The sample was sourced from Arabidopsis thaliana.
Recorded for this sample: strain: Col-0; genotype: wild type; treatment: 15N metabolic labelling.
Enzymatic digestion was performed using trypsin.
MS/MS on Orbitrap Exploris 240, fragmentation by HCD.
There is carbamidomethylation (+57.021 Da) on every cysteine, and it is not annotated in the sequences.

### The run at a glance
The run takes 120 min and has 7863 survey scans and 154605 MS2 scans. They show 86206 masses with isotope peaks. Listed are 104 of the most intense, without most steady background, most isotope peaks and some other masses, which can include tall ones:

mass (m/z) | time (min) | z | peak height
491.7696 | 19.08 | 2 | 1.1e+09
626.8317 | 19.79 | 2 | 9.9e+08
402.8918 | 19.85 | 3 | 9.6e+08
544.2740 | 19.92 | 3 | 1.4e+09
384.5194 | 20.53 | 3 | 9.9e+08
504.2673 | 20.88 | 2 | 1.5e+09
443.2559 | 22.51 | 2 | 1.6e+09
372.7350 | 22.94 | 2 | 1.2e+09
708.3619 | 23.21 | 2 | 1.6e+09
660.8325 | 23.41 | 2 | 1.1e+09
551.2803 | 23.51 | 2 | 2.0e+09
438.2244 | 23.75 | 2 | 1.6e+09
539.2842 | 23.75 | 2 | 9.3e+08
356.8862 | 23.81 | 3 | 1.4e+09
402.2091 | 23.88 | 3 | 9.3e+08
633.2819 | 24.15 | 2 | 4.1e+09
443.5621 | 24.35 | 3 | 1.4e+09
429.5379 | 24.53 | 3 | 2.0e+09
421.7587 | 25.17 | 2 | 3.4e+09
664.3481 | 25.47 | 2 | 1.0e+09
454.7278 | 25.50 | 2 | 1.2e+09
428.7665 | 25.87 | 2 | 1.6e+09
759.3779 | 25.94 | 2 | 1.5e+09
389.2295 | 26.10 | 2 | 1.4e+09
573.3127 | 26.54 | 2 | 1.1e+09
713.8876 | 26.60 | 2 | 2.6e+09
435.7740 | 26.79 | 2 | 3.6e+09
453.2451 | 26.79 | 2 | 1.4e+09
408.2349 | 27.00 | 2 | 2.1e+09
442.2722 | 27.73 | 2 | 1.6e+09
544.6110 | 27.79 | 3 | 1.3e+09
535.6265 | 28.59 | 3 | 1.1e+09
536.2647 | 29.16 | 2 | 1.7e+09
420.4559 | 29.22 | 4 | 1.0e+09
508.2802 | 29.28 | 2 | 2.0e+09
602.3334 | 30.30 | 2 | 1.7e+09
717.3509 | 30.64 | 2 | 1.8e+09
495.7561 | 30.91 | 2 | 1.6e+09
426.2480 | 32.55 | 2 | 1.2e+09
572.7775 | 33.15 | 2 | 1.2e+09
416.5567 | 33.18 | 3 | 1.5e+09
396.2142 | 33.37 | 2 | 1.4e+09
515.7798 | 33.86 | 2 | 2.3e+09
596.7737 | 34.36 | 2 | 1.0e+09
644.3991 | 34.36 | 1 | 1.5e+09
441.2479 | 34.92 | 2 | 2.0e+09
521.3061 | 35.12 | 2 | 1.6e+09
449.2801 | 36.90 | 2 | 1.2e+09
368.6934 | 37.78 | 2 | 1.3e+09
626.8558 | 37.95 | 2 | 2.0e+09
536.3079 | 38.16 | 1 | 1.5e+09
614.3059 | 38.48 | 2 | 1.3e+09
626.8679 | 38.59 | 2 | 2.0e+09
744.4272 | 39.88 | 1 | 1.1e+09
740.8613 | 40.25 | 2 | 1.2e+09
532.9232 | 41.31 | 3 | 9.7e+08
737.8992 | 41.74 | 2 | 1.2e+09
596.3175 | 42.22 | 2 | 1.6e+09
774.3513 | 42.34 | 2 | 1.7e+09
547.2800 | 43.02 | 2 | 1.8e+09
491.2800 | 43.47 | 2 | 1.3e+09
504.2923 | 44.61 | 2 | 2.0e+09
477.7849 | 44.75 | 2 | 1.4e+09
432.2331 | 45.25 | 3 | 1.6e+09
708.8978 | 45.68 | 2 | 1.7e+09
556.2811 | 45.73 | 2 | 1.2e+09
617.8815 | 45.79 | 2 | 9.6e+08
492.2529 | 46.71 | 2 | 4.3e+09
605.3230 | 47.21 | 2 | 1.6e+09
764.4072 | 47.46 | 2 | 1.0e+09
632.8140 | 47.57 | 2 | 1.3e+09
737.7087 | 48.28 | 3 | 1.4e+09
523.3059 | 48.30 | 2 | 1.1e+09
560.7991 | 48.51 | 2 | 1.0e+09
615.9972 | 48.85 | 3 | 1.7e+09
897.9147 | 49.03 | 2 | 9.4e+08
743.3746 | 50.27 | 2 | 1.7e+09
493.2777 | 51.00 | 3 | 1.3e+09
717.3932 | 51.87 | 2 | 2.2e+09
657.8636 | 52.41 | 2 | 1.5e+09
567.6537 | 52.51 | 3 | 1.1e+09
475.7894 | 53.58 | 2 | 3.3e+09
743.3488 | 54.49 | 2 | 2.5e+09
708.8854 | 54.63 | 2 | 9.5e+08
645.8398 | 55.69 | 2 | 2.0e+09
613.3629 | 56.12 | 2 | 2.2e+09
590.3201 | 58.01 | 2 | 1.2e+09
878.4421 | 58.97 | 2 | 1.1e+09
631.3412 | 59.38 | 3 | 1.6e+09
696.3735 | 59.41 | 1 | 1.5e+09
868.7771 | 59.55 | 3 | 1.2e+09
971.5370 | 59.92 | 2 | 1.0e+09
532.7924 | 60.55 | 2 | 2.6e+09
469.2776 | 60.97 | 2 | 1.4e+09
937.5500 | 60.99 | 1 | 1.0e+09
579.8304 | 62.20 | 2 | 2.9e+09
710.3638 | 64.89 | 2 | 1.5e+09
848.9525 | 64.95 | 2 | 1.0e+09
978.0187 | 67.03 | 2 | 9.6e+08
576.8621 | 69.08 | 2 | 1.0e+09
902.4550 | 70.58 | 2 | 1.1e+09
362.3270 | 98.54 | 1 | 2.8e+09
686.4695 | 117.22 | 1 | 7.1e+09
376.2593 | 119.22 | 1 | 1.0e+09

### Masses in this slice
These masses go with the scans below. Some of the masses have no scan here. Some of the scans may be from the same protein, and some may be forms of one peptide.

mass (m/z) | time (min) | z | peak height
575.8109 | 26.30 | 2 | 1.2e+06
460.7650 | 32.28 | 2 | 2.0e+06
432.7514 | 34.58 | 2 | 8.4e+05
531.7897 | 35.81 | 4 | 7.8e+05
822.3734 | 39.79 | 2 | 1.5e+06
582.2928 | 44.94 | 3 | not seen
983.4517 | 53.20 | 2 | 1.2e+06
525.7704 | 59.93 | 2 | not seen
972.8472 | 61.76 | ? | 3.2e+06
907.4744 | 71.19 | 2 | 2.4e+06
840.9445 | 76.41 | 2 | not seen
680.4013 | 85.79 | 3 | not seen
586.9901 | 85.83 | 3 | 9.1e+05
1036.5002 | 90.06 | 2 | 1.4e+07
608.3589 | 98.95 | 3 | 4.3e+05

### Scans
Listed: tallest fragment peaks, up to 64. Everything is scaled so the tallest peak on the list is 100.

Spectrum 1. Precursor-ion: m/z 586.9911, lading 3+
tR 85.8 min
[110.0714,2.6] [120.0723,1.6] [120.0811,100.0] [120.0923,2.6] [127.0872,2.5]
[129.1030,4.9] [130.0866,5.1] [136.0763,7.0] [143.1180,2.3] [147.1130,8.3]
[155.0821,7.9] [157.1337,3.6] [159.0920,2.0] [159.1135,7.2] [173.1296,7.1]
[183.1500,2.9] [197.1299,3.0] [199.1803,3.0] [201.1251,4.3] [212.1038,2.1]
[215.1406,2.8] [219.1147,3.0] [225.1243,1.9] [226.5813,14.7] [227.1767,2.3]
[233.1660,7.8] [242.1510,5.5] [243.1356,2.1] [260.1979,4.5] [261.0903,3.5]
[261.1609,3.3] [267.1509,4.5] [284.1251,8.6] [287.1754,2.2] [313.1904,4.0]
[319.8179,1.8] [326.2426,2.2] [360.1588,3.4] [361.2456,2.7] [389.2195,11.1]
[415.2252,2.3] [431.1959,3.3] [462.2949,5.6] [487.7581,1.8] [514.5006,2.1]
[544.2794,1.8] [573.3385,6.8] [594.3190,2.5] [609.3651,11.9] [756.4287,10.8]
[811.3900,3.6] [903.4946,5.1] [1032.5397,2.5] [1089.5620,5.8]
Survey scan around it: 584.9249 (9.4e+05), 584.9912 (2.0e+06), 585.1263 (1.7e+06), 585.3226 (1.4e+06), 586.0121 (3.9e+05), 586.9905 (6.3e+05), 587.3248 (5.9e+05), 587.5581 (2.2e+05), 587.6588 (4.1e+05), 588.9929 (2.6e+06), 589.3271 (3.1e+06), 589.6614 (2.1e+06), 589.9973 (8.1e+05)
Interpretation: FLQLAPGEFFFTTLK, probability 99%
Protein: Sec-independent protein translocase protein TATC, chloroplastic (TATC, Q9SJV5)
Peaks accounted for:
imm F 120.0811
internal PG-CO 127.0872
y1-H2O 129.1030
y1-NH3 130.0866
y1 147.1130
internal PG 155.0821
internal TL-H2O 197.1299
internal TL 215.1406
a2 233.1660
internal LQ 242.1510
y2 260.1979
b2 261.1609
internal PGE 284.1251
internal QLA 313.1904
y3 361.2456
b3 389.2195
internal PGEF 431.1959
y4 462.2949
b5 573.3385
y5 609.3651
y6 756.4287
y7 903.4946
y8 1032.5397
y9 1089.5620

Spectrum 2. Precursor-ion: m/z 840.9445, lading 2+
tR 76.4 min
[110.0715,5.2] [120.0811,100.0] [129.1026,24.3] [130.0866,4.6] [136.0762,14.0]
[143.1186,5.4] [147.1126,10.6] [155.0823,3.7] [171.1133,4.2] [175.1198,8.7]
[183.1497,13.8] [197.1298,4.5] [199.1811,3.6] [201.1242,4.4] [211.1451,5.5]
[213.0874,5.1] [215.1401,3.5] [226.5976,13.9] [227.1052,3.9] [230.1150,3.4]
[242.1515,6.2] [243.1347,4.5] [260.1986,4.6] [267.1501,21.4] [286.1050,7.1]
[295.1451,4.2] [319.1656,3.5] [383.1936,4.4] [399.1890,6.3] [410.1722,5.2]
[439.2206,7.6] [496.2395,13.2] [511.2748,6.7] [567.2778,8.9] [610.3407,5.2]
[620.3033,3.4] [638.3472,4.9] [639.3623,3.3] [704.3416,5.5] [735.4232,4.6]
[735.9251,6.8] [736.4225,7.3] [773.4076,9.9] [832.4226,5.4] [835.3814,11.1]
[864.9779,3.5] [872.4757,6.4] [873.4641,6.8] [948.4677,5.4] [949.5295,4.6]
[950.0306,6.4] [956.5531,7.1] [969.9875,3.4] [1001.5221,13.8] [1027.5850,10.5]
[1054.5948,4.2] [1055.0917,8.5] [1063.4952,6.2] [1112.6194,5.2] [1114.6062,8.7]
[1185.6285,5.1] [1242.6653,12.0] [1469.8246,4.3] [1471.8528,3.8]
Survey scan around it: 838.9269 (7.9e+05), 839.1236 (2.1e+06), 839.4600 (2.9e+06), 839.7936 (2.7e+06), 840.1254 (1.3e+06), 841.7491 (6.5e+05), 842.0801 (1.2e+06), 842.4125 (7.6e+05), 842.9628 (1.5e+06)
Interpretation: [Gln->pyro-Glu]-QDLVGALEVYVHQAR, probability 99%
Protein: C2 domain-containing protein (Q9FJ58)
Peaks accounted for:
imm H 110.0715
imm Y 136.0762
y1 175.1198
internal GAL 242.1515
b4 439.2206
b5 496.2395
y4 511.2748
b6 567.2778
y5 610.3407
y6 773.4076
p-NH3++ 832.4226
y7 872.4757
y8 1001.5221
y9 1114.6062
y10 1185.6285
y11 1242.6653

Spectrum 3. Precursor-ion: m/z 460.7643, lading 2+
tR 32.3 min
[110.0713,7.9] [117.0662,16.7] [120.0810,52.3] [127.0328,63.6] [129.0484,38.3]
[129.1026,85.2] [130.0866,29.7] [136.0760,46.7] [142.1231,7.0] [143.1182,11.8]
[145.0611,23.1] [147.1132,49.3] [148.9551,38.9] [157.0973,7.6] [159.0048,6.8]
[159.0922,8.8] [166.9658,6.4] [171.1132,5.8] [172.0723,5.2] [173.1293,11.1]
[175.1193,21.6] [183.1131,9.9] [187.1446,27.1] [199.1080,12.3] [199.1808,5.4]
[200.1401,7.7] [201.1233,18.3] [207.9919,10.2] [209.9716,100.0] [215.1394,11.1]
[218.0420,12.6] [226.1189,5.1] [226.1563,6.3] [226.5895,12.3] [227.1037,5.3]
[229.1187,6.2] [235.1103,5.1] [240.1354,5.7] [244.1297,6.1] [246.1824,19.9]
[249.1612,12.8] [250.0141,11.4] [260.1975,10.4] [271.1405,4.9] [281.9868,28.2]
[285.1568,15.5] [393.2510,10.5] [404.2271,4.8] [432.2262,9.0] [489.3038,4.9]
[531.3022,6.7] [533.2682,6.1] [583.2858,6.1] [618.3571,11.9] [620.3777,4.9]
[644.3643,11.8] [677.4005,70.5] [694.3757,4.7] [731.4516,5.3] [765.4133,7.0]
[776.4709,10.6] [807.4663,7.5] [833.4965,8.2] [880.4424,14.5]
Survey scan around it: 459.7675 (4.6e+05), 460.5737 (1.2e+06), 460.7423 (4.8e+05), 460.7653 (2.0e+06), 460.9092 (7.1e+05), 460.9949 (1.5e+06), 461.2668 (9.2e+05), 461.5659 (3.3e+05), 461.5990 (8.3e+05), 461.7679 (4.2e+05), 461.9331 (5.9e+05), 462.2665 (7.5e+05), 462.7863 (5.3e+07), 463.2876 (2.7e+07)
Interpretation: SGVGNLFVK, probability 99%
Protein: Polyadenylate-binding protein 4 (PAB4, O22173)
Peaks accounted for:
a2 117.0662
imm F 120.0810
y1-H2O 129.1026
y1-NH3 130.0866
b2 145.0611
y1 147.1132
b3-H2O 226.1189
b3 244.1297
y2 246.1824
internal VGN 271.1405
internal GNL 285.1568
y3 393.2510
internal GNLF 432.2262
y4-NH3 489.3038
y5 620.3777
y6 677.4005
y7 776.4709
y8 833.4965

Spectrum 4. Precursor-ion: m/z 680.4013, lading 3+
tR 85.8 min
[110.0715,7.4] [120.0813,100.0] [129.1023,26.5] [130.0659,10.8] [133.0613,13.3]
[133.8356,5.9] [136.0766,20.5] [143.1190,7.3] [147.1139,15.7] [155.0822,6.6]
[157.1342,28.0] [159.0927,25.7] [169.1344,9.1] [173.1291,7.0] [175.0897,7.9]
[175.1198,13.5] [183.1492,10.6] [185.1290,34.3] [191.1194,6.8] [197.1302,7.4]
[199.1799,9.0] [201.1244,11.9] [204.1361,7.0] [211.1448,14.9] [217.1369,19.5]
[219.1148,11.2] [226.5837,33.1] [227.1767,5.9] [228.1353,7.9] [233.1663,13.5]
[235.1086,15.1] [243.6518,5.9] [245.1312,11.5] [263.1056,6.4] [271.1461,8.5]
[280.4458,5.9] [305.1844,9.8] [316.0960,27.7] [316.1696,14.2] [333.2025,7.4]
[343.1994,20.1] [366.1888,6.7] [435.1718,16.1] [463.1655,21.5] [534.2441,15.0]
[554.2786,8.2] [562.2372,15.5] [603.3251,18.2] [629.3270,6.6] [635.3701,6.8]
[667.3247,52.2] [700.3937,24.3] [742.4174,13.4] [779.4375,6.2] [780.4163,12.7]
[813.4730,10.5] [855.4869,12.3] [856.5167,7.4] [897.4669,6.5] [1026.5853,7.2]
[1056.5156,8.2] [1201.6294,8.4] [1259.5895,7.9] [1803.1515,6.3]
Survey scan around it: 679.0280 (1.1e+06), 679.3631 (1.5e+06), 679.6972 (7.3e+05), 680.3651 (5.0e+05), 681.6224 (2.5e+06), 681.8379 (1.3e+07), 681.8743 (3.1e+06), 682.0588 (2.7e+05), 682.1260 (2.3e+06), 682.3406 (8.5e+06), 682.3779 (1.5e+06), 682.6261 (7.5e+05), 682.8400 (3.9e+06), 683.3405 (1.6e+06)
Interpretation: SKGADAVLLIASVLPDLDIK as its M+1 isotope, probability 90%
Protein: indole-3-glycerol-phosphate synthase (AT9943_LOCUS21613, A0A7G2FGM4)
Peaks accounted for:
y1-H2O 129.1023
y1 147.1139
y5 603.3251
b7 629.3270
y6 700.3937
b8 742.4174
y7 813.4730
b9 855.4869

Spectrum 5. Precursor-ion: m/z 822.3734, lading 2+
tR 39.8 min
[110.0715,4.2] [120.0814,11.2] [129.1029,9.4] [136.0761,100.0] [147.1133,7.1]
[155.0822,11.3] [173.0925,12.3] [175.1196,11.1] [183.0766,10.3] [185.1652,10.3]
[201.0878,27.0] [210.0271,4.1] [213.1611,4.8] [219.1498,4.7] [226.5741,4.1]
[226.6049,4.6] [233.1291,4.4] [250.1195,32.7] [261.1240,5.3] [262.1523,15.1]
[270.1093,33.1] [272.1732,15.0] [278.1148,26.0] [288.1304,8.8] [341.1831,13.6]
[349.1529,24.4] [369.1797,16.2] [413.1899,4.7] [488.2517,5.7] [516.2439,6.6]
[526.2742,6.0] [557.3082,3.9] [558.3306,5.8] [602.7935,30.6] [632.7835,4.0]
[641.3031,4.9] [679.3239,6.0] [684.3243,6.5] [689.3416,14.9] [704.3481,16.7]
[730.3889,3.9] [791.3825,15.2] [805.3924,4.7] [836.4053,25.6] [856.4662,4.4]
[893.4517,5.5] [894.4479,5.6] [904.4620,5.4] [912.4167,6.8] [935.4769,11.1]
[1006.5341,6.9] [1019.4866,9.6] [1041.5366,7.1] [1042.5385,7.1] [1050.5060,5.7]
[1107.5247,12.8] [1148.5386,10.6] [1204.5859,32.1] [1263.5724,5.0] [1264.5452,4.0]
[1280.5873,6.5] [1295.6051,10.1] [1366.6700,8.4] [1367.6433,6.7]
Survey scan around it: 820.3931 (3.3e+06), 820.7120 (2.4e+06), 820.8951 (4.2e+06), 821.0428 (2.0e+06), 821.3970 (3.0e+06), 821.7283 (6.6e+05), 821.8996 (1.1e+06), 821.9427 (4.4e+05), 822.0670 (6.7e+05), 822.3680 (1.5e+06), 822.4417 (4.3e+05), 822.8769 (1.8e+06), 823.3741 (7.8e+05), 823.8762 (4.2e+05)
Interpretation: NYAFEDISPEETTK, probability 99%
Protein: Protein TIC 40, chloroplastic (TIC40, Q9FMD5)
Peaks accounted for:
imm F 120.0814
y1-H2O 129.1029
imm Y 136.0761
y1 147.1133
a2 250.1195
b2 278.1148
b3 349.1529
y6 704.3481
y7 791.3825
y8 904.4620
y9 1019.4866
y10 1148.5386
y11 1295.6051

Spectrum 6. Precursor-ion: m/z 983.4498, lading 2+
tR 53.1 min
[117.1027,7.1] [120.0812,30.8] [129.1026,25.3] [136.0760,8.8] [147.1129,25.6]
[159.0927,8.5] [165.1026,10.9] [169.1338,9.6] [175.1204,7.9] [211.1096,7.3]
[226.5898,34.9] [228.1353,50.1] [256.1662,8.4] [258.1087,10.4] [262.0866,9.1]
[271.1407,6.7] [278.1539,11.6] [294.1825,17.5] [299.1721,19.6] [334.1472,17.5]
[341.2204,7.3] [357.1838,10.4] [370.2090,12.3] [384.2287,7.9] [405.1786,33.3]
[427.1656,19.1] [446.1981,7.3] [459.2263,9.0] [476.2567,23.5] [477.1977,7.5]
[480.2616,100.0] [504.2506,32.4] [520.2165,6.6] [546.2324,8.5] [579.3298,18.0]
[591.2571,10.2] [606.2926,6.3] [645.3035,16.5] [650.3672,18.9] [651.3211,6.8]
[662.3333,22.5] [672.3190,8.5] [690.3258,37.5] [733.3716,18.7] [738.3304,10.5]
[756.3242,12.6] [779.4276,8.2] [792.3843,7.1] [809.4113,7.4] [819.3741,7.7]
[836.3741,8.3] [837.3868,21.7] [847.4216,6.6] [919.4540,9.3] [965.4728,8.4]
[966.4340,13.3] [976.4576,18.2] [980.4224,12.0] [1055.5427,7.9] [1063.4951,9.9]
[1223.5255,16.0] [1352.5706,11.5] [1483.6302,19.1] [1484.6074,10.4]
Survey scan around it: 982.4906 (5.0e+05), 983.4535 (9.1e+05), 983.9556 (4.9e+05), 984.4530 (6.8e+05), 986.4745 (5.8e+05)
Interpretation: VQAALMECSENPMNIMK, probability 99%
Protein: Protein TIC 40, chloroplastic (TIC40, Q9FMD5)
Peaks accounted for:
y1-H2O 129.1026
y1 147.1129
b2-NH3 211.1096
b2 228.1353
internal AAL 256.1662
internal QAA 271.1407
y2 278.1539
b3 299.1721
b4 370.2090
y6 733.3716
y7 847.4216
y8 976.4576
y9 1063.4951
y10 1223.5255
y11 1352.5706

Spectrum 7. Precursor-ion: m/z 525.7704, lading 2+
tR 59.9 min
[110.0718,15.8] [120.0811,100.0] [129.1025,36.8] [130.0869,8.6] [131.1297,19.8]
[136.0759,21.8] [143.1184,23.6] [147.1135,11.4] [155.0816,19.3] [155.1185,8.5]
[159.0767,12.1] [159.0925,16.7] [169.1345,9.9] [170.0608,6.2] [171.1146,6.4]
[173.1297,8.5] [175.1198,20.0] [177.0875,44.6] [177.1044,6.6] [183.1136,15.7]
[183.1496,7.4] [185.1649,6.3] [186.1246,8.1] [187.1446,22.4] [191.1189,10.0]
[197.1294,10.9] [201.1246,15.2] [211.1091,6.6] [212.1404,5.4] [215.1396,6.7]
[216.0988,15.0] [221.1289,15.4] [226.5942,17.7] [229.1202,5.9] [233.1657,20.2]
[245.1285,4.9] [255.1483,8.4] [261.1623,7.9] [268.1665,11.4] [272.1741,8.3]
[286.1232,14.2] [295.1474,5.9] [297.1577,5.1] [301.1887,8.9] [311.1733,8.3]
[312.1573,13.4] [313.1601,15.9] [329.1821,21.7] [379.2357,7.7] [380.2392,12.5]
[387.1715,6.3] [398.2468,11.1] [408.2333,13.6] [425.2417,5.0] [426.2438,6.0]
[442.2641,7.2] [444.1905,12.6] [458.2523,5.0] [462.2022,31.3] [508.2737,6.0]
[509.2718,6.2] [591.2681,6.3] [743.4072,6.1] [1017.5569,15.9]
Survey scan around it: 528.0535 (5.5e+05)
Interpretation: ISQLFPGMTG, probability 99%
Protein: Protein TIC 40, chloroplastic (TIC40, Q9FMD5)
Peaks accounted for:
imm F 120.0811
y2-H2O 159.0767
a2 173.1297
y2 177.0875
b2-H2O 183.1136
b2 201.1246
internal PGM 286.1232
a3 301.1887
b3-H2O 311.1733
b3-NH3 312.1573
b3 329.1821
internal PGMT 387.1715
b4-NH3 425.2417
b4 442.2641
y5-H2O 444.1905
y5 462.2022
y6-H2O 591.2681
b7 743.4072

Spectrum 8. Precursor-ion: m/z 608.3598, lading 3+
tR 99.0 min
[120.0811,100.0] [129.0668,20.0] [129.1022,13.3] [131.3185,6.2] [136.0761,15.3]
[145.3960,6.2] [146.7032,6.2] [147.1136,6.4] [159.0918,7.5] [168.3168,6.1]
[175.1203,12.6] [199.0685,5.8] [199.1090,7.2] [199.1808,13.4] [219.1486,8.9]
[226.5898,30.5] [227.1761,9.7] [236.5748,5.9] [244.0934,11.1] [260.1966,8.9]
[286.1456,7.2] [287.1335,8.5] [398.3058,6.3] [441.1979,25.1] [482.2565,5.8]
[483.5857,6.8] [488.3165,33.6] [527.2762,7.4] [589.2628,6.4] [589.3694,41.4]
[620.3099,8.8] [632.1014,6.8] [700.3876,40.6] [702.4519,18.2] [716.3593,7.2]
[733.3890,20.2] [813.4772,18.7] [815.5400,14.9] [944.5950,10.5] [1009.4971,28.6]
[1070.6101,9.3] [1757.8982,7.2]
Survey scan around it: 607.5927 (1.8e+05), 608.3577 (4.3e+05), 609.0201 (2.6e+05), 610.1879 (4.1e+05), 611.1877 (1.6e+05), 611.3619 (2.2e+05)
Interpretation: GADAVLLIASVLPDLDIK, probability 99%
Protein: indole-3-glycerol-phosphate synthase (AT9943_LOCUS21613, A0A7G2FGM4)
Peaks accounted for:
b2 129.0668
y1-H2O 129.1022
y1 147.1136
b3 244.0934
y2 260.1966
internal PDLD 441.1979
y4 488.3165
b6 527.2762
y6 700.3876
y7 813.4772
y10 1070.6101

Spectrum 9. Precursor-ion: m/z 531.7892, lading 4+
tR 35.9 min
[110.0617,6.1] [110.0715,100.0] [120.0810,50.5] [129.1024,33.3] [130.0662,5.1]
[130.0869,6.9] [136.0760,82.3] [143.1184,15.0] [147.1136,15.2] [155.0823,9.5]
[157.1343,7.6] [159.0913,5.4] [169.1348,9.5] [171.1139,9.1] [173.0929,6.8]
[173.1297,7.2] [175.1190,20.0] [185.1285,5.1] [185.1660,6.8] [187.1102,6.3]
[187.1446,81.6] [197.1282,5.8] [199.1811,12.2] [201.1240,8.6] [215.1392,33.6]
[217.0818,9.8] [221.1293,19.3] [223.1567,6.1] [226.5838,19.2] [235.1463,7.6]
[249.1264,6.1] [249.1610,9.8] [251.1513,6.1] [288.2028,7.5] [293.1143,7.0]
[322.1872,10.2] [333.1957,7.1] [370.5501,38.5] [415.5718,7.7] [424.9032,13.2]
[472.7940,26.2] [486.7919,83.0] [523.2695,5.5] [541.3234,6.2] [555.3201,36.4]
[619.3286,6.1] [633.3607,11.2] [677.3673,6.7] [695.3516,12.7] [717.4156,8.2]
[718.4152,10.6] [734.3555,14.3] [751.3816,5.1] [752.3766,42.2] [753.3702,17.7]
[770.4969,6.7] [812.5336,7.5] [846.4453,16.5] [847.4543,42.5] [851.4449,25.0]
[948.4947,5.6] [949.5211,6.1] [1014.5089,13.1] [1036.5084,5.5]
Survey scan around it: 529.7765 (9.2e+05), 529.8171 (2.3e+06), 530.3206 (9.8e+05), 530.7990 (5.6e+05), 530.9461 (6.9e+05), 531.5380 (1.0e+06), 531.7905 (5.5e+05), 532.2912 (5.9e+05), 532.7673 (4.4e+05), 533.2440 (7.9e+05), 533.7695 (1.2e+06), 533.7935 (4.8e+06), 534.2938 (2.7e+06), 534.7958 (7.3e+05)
Interpretation: RRPPTGPPLHYVGPFEFR as its M+1 isotope, probability 90%
Protein: indole-3-glycerol-phosphate synthase (AT9943_LOCUS21613, A0A7G2FGM4)
Peaks accounted for:
imm H 110.0715
imm F 120.0810
imm Y 136.0760
internal GP 155.0823
y1 175.1190
internal LH-CO 223.1567
internal LH 251.1513
y2 322.1872
b6++ 333.1957
b10+++ 370.5501
b11+++ 424.9032
b9++ 486.7919
b10++ 555.3201
y5 695.3516
y6-H2O 734.3555
y6 752.3766
y7 851.4449
y8 1014.5089

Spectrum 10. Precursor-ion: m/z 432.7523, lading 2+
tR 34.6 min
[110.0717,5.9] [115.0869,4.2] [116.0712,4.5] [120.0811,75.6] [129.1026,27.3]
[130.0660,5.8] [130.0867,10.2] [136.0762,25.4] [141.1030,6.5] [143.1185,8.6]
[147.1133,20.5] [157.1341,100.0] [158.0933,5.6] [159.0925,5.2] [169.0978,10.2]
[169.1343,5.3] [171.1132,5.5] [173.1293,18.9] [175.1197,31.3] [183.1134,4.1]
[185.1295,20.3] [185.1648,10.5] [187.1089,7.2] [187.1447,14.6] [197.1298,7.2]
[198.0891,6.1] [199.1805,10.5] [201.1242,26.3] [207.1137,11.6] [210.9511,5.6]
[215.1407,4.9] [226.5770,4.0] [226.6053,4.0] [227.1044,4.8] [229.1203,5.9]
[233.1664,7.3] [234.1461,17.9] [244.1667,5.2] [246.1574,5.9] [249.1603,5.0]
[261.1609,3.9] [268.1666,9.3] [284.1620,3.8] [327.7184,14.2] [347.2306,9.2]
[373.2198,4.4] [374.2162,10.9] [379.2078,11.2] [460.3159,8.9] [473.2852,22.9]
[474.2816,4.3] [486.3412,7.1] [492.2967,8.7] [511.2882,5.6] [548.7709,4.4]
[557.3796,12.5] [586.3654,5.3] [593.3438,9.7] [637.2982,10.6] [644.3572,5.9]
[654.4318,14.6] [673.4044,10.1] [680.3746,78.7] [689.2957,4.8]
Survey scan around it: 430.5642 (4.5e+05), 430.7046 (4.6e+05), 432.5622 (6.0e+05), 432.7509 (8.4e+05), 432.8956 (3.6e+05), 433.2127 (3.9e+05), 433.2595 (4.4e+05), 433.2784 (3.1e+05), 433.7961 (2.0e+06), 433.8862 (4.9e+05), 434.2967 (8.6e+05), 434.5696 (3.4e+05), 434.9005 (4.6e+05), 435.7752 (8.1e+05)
Interpretation: AISTLFGR, probability 99%
Protein: indole-3-glycerol-phosphate synthase (AT9943_LOCUS21613, A0A7G2FGM4)
Peaks accounted for:
imm F 120.0811
a2 157.1341
y1-NH3 158.0933
internal IS-CO 173.1293
y1 175.1197
internal IS-H2O 183.1134
b2 185.1295
internal TL-CO 187.1447
internal TL-H2O 197.1298
internal IS 201.1242
internal TL 215.1407
internal LF-CO 233.1664
a3 244.1667
internal LF 261.1609
y3 379.2078
y4-H2O 474.2816
y4 492.2967
y5 593.3438
y6 680.3746

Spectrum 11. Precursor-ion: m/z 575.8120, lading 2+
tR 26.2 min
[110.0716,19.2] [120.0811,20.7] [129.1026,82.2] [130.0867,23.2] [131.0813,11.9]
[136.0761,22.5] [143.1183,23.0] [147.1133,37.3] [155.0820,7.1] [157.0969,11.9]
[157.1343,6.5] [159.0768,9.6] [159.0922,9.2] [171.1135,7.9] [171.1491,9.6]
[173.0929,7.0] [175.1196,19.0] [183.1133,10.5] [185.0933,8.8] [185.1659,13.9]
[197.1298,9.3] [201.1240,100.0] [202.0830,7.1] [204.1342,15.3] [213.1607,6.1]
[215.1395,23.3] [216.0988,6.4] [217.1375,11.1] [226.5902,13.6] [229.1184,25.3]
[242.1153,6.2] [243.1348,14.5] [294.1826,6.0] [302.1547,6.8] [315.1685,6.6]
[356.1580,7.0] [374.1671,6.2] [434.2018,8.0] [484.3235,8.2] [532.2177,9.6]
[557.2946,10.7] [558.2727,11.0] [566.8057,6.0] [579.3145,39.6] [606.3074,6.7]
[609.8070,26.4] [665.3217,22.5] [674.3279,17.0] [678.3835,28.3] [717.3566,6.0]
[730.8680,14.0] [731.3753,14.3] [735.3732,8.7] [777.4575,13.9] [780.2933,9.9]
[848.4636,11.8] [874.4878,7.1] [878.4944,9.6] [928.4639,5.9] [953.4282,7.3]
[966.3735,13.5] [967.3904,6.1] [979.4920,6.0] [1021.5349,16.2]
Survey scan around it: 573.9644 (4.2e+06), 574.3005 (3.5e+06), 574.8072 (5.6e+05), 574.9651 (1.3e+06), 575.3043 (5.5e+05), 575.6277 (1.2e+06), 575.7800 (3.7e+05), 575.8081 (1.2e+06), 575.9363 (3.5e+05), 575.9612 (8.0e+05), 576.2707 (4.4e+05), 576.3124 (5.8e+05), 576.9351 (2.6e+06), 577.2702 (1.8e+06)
Interpretation: ASNTVVPSTFK, probability 99%
Protein: Probable ADP-ribosylation factor GTPase-activating protein AGD8 (AGD8, Q8H100)
Peaks accounted for:
imm F 120.0811
y1-H2O 129.1026
y1-NH3 130.0867
a2 131.0813
y1 147.1133
b2 159.0768
y2 294.1826
internal NTV 315.1685
b4-H2O 356.1580
b4 374.1671
p-H2O++ 566.8057
y5 579.3145
y6 678.3835
y7 777.4575
y8 878.4944

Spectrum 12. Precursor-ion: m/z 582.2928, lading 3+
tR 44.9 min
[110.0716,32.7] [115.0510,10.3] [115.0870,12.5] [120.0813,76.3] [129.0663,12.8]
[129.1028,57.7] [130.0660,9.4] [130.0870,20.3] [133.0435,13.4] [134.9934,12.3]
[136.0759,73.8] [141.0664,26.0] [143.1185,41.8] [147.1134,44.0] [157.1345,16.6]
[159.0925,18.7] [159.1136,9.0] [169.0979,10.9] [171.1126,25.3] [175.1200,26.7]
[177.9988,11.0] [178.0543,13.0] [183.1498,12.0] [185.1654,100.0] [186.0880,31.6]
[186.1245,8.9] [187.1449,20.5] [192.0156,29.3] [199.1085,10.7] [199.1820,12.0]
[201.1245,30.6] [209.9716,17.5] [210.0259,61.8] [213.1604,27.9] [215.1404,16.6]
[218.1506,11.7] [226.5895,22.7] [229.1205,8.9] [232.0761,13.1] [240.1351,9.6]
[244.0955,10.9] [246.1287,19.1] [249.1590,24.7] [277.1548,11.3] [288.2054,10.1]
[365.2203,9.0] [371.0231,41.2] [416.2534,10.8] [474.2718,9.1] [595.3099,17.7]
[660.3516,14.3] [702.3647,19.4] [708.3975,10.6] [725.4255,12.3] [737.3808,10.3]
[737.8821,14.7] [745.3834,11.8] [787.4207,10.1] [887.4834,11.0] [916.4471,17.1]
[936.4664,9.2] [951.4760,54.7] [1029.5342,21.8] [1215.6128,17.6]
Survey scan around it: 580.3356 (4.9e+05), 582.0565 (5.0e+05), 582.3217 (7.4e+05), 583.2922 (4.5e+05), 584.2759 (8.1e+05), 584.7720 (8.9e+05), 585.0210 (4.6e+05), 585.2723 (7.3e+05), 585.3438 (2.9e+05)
Interpretation: GGAACLSVLTDDKYFK, probability 90%
Protein: indole-3-glycerol-phosphate synthase (AT9943_LOCUS21613, A0A7G2FGM4)
Peaks accounted for:
b2 115.0510
imm F 120.0813
y1-H2O 129.1028
y1-NH3 130.0870
imm C(cam) 133.0435
imm Y 136.0759
y1 147.1134
b3 186.0880
y2-NH3 277.1548
y7 916.4471
y8 1029.5342

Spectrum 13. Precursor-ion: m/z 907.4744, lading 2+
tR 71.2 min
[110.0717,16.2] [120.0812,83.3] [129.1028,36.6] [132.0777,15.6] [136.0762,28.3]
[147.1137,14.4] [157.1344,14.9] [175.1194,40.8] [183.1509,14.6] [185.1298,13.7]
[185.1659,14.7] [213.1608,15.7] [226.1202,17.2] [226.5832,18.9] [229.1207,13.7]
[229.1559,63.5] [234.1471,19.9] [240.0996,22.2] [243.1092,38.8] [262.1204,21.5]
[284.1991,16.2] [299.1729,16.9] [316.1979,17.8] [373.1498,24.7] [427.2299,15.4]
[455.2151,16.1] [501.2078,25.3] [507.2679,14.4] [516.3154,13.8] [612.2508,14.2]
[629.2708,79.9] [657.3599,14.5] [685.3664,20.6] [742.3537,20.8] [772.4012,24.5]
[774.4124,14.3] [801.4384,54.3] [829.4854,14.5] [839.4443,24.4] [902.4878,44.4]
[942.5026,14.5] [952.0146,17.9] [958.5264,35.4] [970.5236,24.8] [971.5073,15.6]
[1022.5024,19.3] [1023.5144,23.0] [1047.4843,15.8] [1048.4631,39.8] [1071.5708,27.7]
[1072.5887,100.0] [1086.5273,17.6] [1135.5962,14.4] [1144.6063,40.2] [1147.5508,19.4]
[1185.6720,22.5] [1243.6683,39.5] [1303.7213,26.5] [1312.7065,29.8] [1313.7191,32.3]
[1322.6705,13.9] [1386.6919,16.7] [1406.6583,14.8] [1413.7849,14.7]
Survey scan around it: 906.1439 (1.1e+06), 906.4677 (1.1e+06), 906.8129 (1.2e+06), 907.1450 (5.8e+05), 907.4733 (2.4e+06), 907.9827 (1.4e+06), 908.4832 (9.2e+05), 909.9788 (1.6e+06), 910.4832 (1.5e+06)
Interpretation: [Gln->pyro-Glu]-QQFNQIGLTPEEVISK, probability 99%
Protein: Protein TIC 40, chloroplastic (TIC40, Q9FMD5)
Peaks accounted for:
imm F 120.0812
y1-H2O 129.1028
y1 147.1137
y2 234.1471
b2 240.0996
internal IGL 284.1991
internal QIG 299.1729
internal PEEV 455.2151
b4 501.2078
b5-NH3 612.2508
b5 629.2708
y12++ 657.3599
b6 742.3537
y7 801.4384
y8 902.4878
y10 1072.5887
y11 1185.6720
y12 1313.7191

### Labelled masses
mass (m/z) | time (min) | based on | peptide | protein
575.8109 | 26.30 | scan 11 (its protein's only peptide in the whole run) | ASNTVVPSTFK | AGD8 (rests on one peptide)
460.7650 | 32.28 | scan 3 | SGVGNLFVK | PAB4
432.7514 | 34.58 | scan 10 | AISTLFGR | indole-3-glycerol-phosphate synthase (A0A7G2FGM4)
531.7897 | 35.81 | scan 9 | RRPPTGPPLHYVGPFEFR as its M+1 isotope | indole-3-glycerol-phosphate synthase (A0A7G2FGM4)
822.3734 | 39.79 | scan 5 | NYAFEDISPEETTK | TIC40
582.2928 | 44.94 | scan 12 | GGAACLSVLTDDKYFK | indole-3-glycerol-phosphate synthase (A0A7G2FGM4)
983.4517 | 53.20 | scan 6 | VQAALMECSENPMNIMK | TIC40
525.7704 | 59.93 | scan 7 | ISQLFPGMTG | TIC40
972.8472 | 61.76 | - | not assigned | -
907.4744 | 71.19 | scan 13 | [Gln->pyro-Glu]-QQFNQIGLTPEEVISK | TIC40
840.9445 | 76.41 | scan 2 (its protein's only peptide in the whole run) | [Gln->pyro-Glu]-QDLVGALEVYVHQAR | C2 domain-containing protein (Q9FJ58) (rests on one peptide)
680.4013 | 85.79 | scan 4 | SKGADAVLLIASVLPDLDIK as its M+1 isotope | indole-3-glycerol-phosphate synthase (A0A7G2FGM4)
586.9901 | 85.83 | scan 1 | FLQLAPGEFFFTTLK | TATC
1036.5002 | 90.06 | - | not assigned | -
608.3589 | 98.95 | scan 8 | GADAVLLIASVLPDLDIK | indole-3-glycerol-phosphate synthase (A0A7G2FGM4)

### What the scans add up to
- Scans 4, 8, 9, 10 and 12: 5 peptides of indole-3-glycerol-phosphate synthase (AT9943_LOCUS21613, A0A7G2FGM4). These scans cover residues 184-201, 295-310, 343-362 and 471-478 of its 482 residues.
- Scans 5, 6, 7 and 13: 4 peptides of Protein TIC 40, chloroplastic (TIC40, Q9FMD5). These scans cover residues 232-245, 377-392, 408-424 and 438-447 of its 447 residues.